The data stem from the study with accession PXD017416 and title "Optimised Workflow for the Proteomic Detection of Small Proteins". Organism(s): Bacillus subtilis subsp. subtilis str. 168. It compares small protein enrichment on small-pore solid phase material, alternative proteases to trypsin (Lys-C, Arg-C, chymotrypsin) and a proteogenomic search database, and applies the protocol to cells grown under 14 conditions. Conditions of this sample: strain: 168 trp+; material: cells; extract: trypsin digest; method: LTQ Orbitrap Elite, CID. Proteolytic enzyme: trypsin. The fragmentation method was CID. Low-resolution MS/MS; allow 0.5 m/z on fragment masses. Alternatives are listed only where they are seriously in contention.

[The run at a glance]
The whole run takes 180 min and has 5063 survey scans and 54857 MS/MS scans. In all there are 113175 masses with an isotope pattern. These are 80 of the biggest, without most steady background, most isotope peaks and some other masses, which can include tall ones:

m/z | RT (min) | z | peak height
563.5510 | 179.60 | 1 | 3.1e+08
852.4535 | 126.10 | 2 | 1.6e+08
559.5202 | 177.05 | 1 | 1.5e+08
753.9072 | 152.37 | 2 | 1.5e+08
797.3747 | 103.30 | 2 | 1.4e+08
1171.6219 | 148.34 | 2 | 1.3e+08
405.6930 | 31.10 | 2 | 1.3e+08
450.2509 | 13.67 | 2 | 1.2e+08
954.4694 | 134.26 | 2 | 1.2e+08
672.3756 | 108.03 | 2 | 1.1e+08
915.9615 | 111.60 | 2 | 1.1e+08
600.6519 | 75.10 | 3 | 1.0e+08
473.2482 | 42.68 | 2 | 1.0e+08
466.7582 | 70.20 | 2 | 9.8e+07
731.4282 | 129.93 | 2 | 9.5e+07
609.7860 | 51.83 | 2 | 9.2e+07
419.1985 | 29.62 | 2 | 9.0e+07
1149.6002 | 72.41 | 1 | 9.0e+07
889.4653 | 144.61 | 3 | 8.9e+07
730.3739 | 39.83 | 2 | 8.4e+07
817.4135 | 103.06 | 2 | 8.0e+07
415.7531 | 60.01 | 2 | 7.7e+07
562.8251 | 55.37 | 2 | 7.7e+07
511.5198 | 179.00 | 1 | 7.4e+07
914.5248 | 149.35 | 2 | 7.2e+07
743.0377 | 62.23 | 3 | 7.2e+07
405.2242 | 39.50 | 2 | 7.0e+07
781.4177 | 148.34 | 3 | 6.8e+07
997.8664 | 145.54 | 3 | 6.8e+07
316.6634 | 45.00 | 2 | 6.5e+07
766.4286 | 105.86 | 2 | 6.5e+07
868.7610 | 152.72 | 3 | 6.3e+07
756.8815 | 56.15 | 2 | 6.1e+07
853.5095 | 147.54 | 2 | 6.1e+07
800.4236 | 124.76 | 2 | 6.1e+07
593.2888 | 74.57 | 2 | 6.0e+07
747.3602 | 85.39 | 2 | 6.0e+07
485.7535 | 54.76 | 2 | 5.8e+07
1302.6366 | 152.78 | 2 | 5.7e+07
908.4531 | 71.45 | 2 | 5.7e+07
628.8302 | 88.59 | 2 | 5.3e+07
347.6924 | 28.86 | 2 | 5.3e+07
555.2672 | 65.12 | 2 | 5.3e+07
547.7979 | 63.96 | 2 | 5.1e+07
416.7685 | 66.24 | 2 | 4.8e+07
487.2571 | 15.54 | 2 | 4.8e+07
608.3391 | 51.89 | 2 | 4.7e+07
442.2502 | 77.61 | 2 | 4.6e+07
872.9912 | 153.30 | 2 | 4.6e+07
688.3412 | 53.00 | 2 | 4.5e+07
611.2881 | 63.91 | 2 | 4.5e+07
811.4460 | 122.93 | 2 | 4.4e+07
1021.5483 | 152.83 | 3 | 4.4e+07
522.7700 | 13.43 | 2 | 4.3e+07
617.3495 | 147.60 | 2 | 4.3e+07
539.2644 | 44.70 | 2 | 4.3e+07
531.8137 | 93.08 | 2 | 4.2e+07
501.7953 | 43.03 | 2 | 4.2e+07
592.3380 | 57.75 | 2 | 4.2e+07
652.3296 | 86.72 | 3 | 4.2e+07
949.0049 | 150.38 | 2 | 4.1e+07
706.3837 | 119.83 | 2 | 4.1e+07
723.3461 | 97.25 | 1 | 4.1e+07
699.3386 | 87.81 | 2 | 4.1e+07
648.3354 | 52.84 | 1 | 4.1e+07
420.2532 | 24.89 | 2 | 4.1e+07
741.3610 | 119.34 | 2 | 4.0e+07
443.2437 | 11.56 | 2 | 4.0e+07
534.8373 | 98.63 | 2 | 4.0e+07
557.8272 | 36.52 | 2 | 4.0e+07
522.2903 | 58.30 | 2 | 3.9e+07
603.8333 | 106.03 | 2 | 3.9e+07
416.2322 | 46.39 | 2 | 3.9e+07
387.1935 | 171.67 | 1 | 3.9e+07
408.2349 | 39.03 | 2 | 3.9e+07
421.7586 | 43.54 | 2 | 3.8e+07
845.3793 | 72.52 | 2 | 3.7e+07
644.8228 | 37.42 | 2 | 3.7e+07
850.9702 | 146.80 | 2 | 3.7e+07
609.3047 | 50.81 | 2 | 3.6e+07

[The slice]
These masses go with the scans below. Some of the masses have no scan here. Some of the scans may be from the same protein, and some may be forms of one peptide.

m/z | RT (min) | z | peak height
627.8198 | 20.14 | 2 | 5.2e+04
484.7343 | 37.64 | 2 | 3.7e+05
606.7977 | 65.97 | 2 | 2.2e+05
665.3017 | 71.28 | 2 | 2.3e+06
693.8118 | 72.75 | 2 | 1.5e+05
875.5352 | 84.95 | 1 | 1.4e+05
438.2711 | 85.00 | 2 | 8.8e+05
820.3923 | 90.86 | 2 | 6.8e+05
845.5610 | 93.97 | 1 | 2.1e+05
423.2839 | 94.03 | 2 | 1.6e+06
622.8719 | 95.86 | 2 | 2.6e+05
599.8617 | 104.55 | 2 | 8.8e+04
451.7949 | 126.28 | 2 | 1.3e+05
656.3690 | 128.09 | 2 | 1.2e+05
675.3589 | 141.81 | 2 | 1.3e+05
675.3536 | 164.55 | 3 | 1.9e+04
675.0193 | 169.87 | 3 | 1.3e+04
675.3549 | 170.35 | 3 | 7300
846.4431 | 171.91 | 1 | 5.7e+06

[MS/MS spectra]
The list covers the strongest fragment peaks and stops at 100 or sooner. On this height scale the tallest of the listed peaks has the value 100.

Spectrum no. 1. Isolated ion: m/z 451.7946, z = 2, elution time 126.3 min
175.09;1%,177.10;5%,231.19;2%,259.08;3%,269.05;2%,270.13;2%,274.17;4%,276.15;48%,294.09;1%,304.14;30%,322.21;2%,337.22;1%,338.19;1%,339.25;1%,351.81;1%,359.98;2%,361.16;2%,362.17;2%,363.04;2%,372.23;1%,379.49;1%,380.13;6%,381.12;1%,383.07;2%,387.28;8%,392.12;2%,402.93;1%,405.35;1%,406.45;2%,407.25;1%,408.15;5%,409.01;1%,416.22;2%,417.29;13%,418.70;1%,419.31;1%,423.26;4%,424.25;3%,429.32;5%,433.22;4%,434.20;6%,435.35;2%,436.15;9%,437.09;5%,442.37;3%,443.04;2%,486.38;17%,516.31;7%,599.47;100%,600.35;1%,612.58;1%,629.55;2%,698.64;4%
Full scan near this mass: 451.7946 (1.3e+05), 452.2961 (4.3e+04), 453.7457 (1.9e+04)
Identified fragments: a1 177.10, y2 274.17, a2 276.15, b2 304.14, y3 387.28, b3 417.29, y4 486.38, b4 516.31, y5 599.47, y5 13C 600.35, y6 698.64
Likeliest peptide: [Carbamidomethyl]-FVLVLVR, strong, 85% / something unlisted, very weak, 15%
Source protein: Proline--tRNA ligase (proS, O31755) (or a close relative)

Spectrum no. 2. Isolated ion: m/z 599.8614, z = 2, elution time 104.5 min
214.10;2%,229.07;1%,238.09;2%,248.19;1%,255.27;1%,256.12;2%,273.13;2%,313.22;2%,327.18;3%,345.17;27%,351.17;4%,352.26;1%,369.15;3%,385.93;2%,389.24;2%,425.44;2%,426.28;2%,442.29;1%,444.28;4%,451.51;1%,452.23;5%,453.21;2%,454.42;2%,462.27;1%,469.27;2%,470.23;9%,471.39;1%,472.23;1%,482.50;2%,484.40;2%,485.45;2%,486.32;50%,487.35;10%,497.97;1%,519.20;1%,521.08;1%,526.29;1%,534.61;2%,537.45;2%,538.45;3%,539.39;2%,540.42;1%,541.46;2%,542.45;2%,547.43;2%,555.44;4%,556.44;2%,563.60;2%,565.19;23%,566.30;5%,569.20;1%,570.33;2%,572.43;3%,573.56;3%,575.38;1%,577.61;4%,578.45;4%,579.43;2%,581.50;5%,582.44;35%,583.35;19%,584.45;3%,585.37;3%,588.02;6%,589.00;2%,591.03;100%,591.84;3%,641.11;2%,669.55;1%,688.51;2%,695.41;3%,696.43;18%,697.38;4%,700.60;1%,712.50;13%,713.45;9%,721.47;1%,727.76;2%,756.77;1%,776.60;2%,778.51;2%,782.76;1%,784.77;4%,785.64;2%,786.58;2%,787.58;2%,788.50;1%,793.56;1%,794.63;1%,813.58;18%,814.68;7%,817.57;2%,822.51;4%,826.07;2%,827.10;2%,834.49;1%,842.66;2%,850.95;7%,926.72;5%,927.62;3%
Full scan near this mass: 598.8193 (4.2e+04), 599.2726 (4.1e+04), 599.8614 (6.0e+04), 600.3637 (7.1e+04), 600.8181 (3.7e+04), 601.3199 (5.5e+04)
Identified fragments: b3-17 369.15, b4-17 470.23, b4-17 13C 471.39, y4 486.32, y5-18 581.50, y5-17 or b5-18 582.44, p-18(2+) 591.03, b6-17 696.43, b6-17 13C 697.38, y6 712.50, y7 813.58, y7 13C 814.68, y8 926.72, y8 13C 927.62
Likeliest peptide: [Carbamidomethyl]-QSLTLIPTLR, moderate, 70% / something unlisted, very weak, 30%
Source protein: Proline--tRNA ligase (proS, O31755), if the peptide is right

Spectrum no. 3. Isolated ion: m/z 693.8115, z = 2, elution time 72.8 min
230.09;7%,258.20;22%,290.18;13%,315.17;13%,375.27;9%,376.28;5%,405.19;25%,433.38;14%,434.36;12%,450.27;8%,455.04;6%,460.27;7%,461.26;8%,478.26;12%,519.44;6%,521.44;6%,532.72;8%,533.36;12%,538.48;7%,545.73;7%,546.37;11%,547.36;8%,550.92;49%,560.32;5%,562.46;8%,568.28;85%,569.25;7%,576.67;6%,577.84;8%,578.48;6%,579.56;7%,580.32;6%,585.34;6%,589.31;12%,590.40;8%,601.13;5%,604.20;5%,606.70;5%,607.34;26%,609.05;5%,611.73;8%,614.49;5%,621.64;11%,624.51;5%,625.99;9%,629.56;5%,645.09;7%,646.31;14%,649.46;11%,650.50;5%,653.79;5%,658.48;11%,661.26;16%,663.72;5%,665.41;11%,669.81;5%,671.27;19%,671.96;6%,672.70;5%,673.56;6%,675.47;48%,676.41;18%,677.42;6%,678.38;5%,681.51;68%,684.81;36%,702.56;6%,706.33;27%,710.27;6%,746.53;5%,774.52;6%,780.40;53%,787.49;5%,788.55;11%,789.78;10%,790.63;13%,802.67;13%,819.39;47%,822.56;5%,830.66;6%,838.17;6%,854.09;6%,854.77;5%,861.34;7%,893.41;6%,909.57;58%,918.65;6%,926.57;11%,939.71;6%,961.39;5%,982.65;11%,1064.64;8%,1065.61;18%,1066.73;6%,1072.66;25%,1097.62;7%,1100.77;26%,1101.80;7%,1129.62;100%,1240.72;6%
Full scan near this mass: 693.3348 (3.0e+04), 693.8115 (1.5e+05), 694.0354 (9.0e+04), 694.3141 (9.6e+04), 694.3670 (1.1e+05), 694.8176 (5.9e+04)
Identified fragments: a2 230.09, b2 258.20, y2 290.18, b3 315.17, y3 405.19, a4 450.27, b4-18 460.27, b4 478.26, y4 568.28, y4 13C 569.25, b5-18 589.31, b5 607.34, y5 681.51, p-18(2+) 684.81, b6 706.33, y6 780.40, b7 819.39, y7 909.57, y8 1072.66, b9 1097.62, y9 1129.62
Likeliest peptide: [Carbamidomethyl]-AEGYEVLYDDR, weak, 45% / AE[Carbamidomethyl]GYEVLYDDR, very weak, 20% / something unlisted, very weak, 35%
Too few site-determining ions to place the modification firmly.
Source protein: Proline--tRNA ligase (proS, O31755), if the peptide is right

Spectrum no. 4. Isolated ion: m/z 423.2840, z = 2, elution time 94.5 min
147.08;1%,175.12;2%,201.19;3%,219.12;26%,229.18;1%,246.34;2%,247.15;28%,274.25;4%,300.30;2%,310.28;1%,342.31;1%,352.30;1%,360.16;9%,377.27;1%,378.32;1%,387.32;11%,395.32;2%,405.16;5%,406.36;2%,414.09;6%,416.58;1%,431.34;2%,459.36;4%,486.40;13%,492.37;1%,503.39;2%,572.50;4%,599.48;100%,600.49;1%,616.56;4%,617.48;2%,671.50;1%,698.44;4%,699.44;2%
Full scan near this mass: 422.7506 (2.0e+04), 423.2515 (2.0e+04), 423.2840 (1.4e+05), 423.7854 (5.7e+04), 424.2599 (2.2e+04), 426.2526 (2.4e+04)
Against scan 1, this peptide measures about 57.02 Da lighter. Shared peaks include that scan's y2, y3, y4, y5 and y6. Shifted by that mass: scan 1's b2 to 247.15, b3 to 360.16, b4 to 459.36.
Identified fragments: a2 219.12, b2 247.15, y2 274.25, b3 360.16, y3 387.32, b4 459.36, y4 486.40, b5 572.50, y5 599.48, y5 13C 600.49, b6 671.50, y6 698.44, y6 13C 699.44
Likeliest peptide: FVLVLVR, very strong, 99%
Source protein: Proline--tRNA ligase (proS, O31755) (or a close relative)

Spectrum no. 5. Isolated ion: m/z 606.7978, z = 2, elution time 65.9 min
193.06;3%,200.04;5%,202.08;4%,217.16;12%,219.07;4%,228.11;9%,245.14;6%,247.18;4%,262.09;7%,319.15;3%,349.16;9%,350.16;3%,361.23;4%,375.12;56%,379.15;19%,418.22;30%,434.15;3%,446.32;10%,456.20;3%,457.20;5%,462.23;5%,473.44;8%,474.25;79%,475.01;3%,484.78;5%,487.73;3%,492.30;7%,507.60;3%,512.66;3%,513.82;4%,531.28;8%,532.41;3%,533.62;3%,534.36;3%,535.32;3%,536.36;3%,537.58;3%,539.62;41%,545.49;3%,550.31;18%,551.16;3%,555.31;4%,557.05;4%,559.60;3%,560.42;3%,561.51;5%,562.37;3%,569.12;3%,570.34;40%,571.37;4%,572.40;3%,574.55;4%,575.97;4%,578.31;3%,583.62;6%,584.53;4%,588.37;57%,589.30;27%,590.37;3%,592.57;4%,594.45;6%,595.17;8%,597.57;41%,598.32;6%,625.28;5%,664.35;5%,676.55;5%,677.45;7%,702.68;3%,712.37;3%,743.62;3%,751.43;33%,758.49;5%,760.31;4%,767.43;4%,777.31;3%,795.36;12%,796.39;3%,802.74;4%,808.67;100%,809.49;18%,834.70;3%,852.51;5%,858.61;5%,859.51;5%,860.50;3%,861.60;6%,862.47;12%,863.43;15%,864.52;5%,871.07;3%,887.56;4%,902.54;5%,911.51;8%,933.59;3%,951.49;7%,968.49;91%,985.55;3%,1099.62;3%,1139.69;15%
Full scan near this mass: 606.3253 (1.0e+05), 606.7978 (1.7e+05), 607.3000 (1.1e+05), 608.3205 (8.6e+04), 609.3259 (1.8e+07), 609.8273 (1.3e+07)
Identified fragments: a2 217.16, b2-17 228.11, y2 262.09, y3 361.23, y4 418.22, b4 462.23, y5 531.28, y5 13C 532.41, y10(2+) 550.31, y6 588.37, y6 13C 589.30, p-18(2+) 597.57, b5 625.28, b6-18 664.35, y7 751.43, b7-18 777.31, b7 795.36, b7 13C 796.39, b8 852.51, y8 911.51, y9 968.49
Likeliest peptide: LMGC[Carbamidomethyl]YGIGVSR, very strong, 99%
Source protein: Proline--tRNA ligase (proS, O31755)

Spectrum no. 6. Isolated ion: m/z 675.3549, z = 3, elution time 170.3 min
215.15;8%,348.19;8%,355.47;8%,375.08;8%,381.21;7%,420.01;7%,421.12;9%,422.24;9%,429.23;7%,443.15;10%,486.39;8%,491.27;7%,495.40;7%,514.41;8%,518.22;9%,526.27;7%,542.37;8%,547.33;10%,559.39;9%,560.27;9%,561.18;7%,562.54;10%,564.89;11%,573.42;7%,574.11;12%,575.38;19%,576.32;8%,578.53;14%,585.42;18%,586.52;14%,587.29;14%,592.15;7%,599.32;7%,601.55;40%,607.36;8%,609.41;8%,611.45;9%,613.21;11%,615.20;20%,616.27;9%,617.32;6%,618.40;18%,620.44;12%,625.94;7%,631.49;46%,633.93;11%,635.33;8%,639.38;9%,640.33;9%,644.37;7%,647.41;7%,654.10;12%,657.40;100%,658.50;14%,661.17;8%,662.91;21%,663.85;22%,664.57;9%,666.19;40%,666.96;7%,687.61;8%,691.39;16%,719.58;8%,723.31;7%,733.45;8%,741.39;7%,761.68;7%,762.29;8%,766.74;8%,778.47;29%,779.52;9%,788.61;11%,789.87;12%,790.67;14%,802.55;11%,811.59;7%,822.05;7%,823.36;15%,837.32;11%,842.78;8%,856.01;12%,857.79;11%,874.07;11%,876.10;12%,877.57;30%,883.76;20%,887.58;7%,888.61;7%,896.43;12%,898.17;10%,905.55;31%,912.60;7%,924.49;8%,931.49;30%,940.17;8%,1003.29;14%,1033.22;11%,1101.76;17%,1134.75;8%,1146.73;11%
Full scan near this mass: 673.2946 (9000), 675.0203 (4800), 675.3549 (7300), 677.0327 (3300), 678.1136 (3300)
Identified fragments: b2 215.15, y4 491.27, b10-18(2+) 564.89, b10(2+) 574.11, y5 620.44, y6 691.39, y13(2+) 719.58, y7 778.47, y7 13C 779.52, b15(2+) 802.55, y8 or a8 877.57, b8-18 887.58, b8 905.55, b10 1146.73
Likeliest peptide: TIEELTAFLQVSAEAC[Carbamidomethyl]IK as its M+1 isotope, strong, 90%
Source protein: Proline--tRNA ligase (proS, O31755)

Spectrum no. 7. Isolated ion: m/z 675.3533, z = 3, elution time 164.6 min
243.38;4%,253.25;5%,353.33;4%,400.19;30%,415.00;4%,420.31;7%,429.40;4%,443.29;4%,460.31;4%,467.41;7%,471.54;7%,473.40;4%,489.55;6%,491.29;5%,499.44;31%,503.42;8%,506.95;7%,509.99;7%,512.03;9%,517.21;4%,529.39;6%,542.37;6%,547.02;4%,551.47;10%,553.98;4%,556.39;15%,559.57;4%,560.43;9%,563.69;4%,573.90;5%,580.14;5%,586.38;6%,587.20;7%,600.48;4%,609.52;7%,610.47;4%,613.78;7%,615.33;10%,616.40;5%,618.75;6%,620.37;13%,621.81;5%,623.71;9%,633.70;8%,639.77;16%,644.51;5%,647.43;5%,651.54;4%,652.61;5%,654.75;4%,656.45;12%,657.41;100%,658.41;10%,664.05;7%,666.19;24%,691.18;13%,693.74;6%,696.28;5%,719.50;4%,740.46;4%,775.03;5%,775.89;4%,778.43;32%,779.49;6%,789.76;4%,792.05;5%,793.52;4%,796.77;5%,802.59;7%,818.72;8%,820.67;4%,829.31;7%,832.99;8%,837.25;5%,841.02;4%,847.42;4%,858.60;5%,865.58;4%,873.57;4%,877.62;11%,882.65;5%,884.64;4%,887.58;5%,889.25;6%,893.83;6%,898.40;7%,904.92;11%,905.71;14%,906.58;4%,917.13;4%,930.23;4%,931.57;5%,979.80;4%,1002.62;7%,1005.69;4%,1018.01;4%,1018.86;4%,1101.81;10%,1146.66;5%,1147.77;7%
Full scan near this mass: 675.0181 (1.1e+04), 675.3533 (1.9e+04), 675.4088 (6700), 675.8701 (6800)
Identified fragments: y3 420.31, y4 491.29, y9(2+) 503.42, b5 586.38, y5 620.37, b11(2+) 623.71, y11(2+) 633.70, y6 691.18, y7 778.43, y7 13C 779.49, y8 877.62, y16(2+) 904.92, y9 1005.69, b10 1146.66
Likeliest peptide: TIEELTAFLQVSAEAC[Carbamidomethyl]IK as its M+1 isotope, very strong, 99%
Source protein: Proline--tRNA ligase (proS, O31755)

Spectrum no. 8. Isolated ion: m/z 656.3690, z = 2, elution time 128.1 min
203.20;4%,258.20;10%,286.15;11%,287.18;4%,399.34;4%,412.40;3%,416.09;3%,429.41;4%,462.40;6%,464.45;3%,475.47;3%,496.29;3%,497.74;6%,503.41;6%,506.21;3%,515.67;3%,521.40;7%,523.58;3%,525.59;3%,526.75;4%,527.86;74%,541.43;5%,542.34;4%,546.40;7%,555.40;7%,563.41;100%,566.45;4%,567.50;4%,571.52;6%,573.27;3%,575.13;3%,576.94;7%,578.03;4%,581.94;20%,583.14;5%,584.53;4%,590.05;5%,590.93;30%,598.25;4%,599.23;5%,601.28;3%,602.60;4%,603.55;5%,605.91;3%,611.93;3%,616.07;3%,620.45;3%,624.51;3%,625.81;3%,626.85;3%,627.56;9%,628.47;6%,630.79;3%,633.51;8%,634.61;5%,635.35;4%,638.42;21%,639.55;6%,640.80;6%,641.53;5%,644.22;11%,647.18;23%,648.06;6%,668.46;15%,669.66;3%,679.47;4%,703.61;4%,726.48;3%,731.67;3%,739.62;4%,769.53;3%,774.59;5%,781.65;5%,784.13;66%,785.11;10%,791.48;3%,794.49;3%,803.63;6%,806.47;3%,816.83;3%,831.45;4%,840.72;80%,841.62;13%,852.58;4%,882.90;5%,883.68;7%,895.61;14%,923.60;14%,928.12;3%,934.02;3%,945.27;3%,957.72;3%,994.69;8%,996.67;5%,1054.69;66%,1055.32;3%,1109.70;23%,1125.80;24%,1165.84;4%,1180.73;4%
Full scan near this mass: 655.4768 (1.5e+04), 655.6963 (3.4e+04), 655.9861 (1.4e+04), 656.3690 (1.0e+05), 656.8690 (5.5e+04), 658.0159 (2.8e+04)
Identified fragments: y2 203.20, b3 258.20, y4 429.41, y9(2+) 527.86, y10(2+) 563.41, y5 566.45, b11-18(2+) 581.94, b11(2+) 590.93, b6 633.51, y6 679.47, b8 883.68, y8 957.72, b9 996.67, y9 1054.69, b10 1109.70, y10 1125.80, b11 1180.73
Likeliest peptide: SVAPYDLHILAL, very strong, 99%
Source protein: Proline--tRNA ligase (proS, O31755)

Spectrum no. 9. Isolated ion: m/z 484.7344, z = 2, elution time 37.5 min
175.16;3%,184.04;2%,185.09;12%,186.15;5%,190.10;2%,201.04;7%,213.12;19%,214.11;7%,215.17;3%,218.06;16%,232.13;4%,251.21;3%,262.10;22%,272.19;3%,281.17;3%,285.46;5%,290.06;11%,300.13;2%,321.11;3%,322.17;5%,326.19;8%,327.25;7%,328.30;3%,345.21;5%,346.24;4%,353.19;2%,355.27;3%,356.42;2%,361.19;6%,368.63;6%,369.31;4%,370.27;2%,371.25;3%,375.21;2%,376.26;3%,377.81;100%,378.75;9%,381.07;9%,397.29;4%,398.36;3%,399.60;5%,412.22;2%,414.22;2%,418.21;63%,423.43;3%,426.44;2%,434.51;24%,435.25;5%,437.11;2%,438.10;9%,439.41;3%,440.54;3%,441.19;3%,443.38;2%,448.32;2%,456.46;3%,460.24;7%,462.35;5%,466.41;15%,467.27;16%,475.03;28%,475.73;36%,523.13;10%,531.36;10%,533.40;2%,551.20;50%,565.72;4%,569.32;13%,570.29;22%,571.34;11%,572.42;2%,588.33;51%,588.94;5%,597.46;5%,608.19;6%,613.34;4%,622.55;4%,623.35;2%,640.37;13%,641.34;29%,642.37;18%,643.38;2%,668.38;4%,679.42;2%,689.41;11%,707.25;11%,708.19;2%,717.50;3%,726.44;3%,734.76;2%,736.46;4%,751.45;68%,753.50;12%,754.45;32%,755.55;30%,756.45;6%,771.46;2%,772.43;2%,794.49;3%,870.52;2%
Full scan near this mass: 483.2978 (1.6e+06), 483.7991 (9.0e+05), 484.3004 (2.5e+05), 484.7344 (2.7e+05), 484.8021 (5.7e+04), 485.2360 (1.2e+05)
Relative to scan 5, the neutral mass is about 244.13 Da lighter. Shared peaks include scan 5's y2, y3, y4, y5, y6 and y7. Moved by the same mass: that scan's b4 to 218.06 (b2 here), b5 to 381.07 (b3 here), b7 to 551.20 (b5 here), b8 to 608.19 (b6 here).
Identified fragments: y1 175.16, a2 190.10, b2 218.06, y2 262.10, a3 353.19, y3 361.19, b3 381.07, y4 418.21, b4 438.10, p-18(2+) 475.73, y5 531.36, b5 551.20, y6-18 570.29, y6 588.33, b6 608.19, b7 707.25, b7 13C 708.19, y7 751.45
Likeliest peptide: GC[Carbamidomethyl]YGIGVSR, very strong, 99%
Source protein: Proline--tRNA ligase (proS, O31755)

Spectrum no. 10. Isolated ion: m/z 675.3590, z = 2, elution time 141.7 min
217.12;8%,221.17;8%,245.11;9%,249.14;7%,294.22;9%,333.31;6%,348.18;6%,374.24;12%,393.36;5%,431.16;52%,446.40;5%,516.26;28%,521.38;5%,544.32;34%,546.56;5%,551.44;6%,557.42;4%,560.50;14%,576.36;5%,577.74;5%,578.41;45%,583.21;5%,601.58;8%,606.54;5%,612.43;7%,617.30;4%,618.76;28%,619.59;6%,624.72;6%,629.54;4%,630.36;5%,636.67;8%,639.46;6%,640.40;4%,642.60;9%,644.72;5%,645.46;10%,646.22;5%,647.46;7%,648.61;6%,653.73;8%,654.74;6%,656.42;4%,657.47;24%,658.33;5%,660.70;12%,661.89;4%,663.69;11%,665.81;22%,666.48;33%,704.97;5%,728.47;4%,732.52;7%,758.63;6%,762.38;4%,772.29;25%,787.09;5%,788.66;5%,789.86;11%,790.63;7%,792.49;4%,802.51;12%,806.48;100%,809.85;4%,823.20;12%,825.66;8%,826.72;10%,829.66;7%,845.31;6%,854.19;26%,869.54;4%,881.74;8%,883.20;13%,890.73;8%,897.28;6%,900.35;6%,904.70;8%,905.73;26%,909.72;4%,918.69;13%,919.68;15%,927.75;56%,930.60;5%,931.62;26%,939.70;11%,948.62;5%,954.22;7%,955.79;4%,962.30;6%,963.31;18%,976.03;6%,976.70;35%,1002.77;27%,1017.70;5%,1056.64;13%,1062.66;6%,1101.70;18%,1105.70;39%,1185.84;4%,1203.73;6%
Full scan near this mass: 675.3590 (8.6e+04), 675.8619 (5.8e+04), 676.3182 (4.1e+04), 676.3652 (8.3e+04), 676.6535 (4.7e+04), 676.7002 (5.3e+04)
Identified fragments: a2 217.12, b2 245.11, y2 294.22, b3 374.24, y3 393.36, b4 431.16, a5 516.26, y4 521.38, b5 544.32, y5 578.41, p-18(2+) 666.48, y7 806.48, y8 919.68, y9 976.70, b10 1056.64, y10 1105.70, b11 1203.73
Likeliest peptide: [Delta:H(2)C(2)]-FAEGIEVGQVFK, strong, 85% / something unlisted, very weak, 15%
Source protein: Proline--tRNA ligase (proS, O31755)

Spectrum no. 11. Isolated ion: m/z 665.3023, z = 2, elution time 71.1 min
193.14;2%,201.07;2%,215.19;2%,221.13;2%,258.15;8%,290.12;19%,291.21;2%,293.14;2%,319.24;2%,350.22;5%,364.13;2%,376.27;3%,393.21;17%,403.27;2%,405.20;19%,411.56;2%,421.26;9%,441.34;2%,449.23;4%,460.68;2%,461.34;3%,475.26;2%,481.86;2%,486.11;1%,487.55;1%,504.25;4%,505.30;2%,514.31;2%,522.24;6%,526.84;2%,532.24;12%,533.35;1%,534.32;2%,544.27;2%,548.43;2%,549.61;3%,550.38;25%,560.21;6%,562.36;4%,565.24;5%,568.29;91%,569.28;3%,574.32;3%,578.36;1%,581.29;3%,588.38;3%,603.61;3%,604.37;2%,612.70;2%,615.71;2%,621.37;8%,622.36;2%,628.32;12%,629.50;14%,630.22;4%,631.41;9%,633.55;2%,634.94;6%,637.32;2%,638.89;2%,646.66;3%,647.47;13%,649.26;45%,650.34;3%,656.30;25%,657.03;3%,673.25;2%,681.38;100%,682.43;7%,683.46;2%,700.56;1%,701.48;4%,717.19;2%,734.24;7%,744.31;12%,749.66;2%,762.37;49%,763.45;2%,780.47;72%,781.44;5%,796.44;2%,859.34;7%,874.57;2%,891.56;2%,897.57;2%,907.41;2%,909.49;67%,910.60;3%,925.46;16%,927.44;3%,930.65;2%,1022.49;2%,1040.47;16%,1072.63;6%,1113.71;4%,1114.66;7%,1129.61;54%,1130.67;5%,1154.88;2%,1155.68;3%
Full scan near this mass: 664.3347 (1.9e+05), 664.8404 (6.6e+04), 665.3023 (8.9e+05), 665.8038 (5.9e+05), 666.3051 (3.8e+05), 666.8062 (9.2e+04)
Identified fragments: b2 201.07, b3 258.15, y2 290.12, a4 393.21, y3 405.20, b4 421.26, a5 522.24, b5-18 532.24, b5-18 13C 533.35, b5 550.38, y4 568.29, y4 13C 569.28, b6-18 631.41, b6 649.26, b6 13C 650.34, p-18(2+) 656.30, y5 681.38, y5 13C 682.43, b7-18 744.31, b7 762.37, y6 780.47, y6 13C 781.44, y7-18 891.56, b8-18 907.41, y7 909.49, y7 13C 910.60, b8 925.46, b9-18 1022.49, b9 1040.47, y8 1072.63, y9 1129.61, y9 13C 1130.67
Likeliest peptide: AEGYEVLYDDR, very strong, 99%
Source protein: Proline--tRNA ligase (proS, O31755)

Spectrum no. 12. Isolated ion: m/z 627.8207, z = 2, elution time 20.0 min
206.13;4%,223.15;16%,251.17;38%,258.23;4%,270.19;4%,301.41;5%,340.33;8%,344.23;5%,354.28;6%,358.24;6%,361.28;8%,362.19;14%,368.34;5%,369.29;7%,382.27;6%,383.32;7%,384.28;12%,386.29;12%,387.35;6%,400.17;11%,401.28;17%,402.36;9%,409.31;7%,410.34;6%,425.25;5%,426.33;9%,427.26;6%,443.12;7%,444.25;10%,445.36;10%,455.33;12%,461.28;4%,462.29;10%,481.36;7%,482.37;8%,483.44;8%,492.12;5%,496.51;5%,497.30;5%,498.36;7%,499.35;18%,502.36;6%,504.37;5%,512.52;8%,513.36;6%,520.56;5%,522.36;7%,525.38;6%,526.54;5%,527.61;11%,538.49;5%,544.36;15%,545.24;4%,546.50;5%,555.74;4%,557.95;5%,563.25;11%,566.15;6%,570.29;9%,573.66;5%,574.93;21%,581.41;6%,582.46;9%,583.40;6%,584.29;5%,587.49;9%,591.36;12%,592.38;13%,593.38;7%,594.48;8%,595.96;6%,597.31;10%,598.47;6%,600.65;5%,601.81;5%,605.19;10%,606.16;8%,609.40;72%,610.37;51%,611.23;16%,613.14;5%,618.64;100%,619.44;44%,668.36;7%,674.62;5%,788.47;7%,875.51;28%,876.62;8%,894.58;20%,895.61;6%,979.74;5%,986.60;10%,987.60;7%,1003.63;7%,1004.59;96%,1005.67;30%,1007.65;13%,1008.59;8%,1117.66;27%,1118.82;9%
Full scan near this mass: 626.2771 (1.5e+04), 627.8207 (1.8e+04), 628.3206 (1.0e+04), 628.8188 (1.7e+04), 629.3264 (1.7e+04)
Identified fragments: a2 223.15, b2 251.17, y3 361.28, b3-18 362.19, b5-18 563.25, b5 581.41, y5 587.49, p-18(2+) 618.64, b6 668.36, y7 788.47, y8 875.51, y8 13C 876.62, b8 894.58, b8 13C 895.61, y9-18 986.60, y9 1004.59, y9 13C 1005.67, b9 1007.65, b9 13C 1008.59, y10 1117.66, y10 13C 1118.82
Likeliest peptide: HLESNSPEITK, very strong, 99%
Source protein: Xylose repressor (xylR, P94490)

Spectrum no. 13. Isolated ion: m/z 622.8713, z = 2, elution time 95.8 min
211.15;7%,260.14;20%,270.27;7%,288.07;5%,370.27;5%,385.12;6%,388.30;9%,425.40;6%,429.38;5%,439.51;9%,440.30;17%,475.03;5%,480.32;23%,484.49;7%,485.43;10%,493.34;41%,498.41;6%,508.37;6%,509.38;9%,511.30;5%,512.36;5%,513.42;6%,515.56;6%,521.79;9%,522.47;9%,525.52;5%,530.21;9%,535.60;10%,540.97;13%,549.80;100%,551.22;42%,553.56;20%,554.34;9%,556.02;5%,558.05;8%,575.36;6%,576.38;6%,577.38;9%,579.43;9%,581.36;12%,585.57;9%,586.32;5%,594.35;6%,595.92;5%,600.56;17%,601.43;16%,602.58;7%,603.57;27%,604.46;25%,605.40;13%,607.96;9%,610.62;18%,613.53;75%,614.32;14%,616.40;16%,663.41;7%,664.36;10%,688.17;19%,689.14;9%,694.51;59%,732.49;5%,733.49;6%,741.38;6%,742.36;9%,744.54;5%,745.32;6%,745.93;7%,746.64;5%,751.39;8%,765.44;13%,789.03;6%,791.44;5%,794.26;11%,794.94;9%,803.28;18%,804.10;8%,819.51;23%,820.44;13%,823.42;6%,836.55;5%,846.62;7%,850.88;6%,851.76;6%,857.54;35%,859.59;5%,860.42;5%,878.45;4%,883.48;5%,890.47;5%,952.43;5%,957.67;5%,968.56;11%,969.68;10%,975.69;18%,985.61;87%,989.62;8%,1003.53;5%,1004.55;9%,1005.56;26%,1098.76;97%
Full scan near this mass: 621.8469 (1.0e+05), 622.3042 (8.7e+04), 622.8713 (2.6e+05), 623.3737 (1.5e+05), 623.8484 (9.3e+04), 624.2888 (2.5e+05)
Identified fragments: y2 260.14, b2 270.27, y3-18 370.27, y3 388.30, b4 480.32, b8(2+) 493.34, b9(2+) 549.80, y4 551.22, b5 581.36, p-18(2+) 613.53, y5 664.36, b6 694.51, y6 765.44, b7 857.54, y7-18 860.42, y7 878.45, b8-17 968.56, y8 975.69, b8 985.61, b9 1098.76
Likeliest peptide: RLPLTLYQIQ, very strong, 99%
Source protein: Proline--tRNA ligase (proS, O31755)

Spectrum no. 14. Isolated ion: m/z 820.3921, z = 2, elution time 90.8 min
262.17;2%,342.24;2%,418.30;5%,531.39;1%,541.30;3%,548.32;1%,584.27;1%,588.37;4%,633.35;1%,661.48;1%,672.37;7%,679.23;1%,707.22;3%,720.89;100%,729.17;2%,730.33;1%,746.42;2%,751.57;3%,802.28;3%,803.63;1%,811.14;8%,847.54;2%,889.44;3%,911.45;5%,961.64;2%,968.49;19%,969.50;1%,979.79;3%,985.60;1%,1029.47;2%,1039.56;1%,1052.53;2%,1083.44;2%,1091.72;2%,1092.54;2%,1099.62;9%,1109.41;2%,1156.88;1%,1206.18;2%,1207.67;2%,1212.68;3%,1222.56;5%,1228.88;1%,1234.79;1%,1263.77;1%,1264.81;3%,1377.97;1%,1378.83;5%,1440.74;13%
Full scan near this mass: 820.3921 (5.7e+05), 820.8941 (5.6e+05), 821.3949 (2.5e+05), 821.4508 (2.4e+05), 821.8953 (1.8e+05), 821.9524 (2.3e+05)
Relative to scan 5, this peptide measures about 427.19 Da heavier. Recurring here: scan 5's y2, y4, y5, y6, y7, y8 and y9. Shifted by that mass: scan 5's b4 to 889.44 (b8 here), b7 to 1222.56 (b11 here).
Identified fragments: y2 262.17, y4 418.30, y5 531.39, b5 541.30, y6 588.37, b6 672.37, y13(2+) 720.89, y7 751.57, b8 889.44, y8 911.45, y9 968.49, y9 13C 969.50, y10 1099.62, y11 1212.68, b11 1222.56, b13 1378.83, y13 1440.74
Likeliest peptide: AQPMLMGC[Carbamidomethyl]YGIGVSR, very strong, 99%
Source protein: Proline--tRNA ligase (proS, O31755)

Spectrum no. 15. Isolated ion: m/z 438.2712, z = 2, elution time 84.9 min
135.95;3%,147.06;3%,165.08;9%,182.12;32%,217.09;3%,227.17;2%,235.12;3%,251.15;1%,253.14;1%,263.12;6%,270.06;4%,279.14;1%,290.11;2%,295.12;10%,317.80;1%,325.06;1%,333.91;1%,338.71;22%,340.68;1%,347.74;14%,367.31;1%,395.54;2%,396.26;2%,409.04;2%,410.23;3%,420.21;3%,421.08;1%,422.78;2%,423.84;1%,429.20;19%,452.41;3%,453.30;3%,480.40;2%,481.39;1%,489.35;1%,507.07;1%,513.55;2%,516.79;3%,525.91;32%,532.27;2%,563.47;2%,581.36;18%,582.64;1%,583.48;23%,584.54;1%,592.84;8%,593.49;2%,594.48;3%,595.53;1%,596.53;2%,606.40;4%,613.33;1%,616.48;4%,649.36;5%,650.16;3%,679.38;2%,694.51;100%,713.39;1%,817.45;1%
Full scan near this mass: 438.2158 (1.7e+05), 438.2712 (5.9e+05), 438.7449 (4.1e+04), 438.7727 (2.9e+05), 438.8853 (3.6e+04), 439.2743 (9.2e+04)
Compared with scan 13, this peptide measures about 369.20 Da lighter. Shared peaks include scan 13's b2, b4, b5 and b6. Shifted by that mass: scan 13's y4 to 182.12 (y1 here), y5 to 295.12 (y2 here), y8 to 606.40 (y5 here).
Identified fragments: imm. Y 135.95, y1-17 165.08, y1 182.12, b2 270.06, y2 295.12, b6-18(2+) 338.71, b6(2+) 347.74, p-18(2+) 429.20, a4 452.41, b4 480.40, b5 581.36, y5 606.40, b6 694.51
Likeliest peptide: RLPLTLY, very strong, 98%
Source protein: Proline--tRNA ligase (proS, O31755)

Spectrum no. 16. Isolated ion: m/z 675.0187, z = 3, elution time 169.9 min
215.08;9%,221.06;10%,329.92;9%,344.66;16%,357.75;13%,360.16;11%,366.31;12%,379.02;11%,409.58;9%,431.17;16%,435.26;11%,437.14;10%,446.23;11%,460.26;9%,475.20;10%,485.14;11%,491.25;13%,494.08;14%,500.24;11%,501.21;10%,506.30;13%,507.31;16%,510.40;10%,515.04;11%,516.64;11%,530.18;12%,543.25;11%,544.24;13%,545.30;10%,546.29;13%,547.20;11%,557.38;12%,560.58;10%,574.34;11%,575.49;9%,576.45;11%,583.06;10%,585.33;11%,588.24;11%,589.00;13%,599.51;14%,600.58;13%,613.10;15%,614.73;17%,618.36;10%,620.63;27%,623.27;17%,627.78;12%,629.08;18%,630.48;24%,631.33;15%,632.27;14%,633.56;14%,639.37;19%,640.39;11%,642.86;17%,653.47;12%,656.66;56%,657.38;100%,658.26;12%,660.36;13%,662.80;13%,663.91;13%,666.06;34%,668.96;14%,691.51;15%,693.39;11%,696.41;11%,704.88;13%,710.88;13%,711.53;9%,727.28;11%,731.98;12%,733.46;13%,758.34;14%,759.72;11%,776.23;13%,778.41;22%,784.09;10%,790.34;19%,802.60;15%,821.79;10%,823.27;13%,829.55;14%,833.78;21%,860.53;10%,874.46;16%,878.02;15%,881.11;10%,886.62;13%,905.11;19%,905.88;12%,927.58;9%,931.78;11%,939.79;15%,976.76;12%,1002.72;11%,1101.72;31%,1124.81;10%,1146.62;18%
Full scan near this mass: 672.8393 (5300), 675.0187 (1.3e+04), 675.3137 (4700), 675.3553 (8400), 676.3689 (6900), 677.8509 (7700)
Identified fragments: b2 215.08, y4 491.25, y11(2+) 633.56, y12(2+) 668.96, y6 691.51, y14(2+) 776.23, y7 778.41, b15(2+) 802.60, y16(2+) 905.11, y10-17 1101.72, b10 1146.62
Likeliest peptide: TIEELTAFLQVSAEAC[Carbamidomethyl]IK, strong, 90%
Source protein: Proline--tRNA ligase (proS, O31755)

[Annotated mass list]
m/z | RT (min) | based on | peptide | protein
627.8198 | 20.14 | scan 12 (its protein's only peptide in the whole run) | HLESNSPEITK | xylR (rests on one peptide)
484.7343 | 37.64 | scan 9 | GC[Carbamidomethyl]YGIGVSR | proS
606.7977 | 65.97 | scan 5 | LMGC[Carbamidomethyl]YGIGVSR | proS
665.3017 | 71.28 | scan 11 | AEGYEVLYDDR | proS
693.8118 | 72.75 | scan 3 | [Carbamidomethyl]-AEGYEVLYDDR (only a guess) | proS, if the peptide is right
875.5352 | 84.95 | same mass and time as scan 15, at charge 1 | RLPLTLY | proS
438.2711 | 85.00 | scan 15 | RLPLTLY | proS
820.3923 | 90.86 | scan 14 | AQPMLMGC[Carbamidomethyl]YGIGVSR | proS
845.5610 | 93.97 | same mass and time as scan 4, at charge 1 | FVLVLVR | proS (or a close relative)
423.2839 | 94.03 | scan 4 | FVLVLVR | proS (or a close relative)
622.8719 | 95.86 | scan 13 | RLPLTLYQIQ | proS
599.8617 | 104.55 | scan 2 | [Carbamidomethyl]-QSLTLIPTLR (uncertain) | proS, if the peptide is right
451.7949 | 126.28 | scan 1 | [Carbamidomethyl]-FVLVLVR | proS (or a close relative)
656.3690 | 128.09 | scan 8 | SVAPYDLHILAL | proS
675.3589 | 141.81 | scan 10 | [Delta:H(2)C(2)]-FAEGIEVGQVFK | proS
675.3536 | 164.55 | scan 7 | TIEELTAFLQVSAEAC[Carbamidomethyl]IK as its M+1 isotope | proS
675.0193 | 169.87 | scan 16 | TIEELTAFLQVSAEAC[Carbamidomethyl]IK | proS
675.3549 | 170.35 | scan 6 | TIEELTAFLQVSAEAC[Carbamidomethyl]IK as its M+1 isotope | proS
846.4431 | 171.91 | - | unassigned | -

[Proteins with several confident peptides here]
- Scans 1, 4, 5, 6, 7, 8, 9, 10, 11, 13, 14, 15 and 16: 10 peptides of Proline--tRNA ligase (proS, O31755). These scans cover residues 127-136, 262-279, 289-295, 402-413, 433-447, 467-478 and 498-508 of its 564 residues. 1 of the peptides could also come from a close relative. Scans 2 and 3 may belong here too.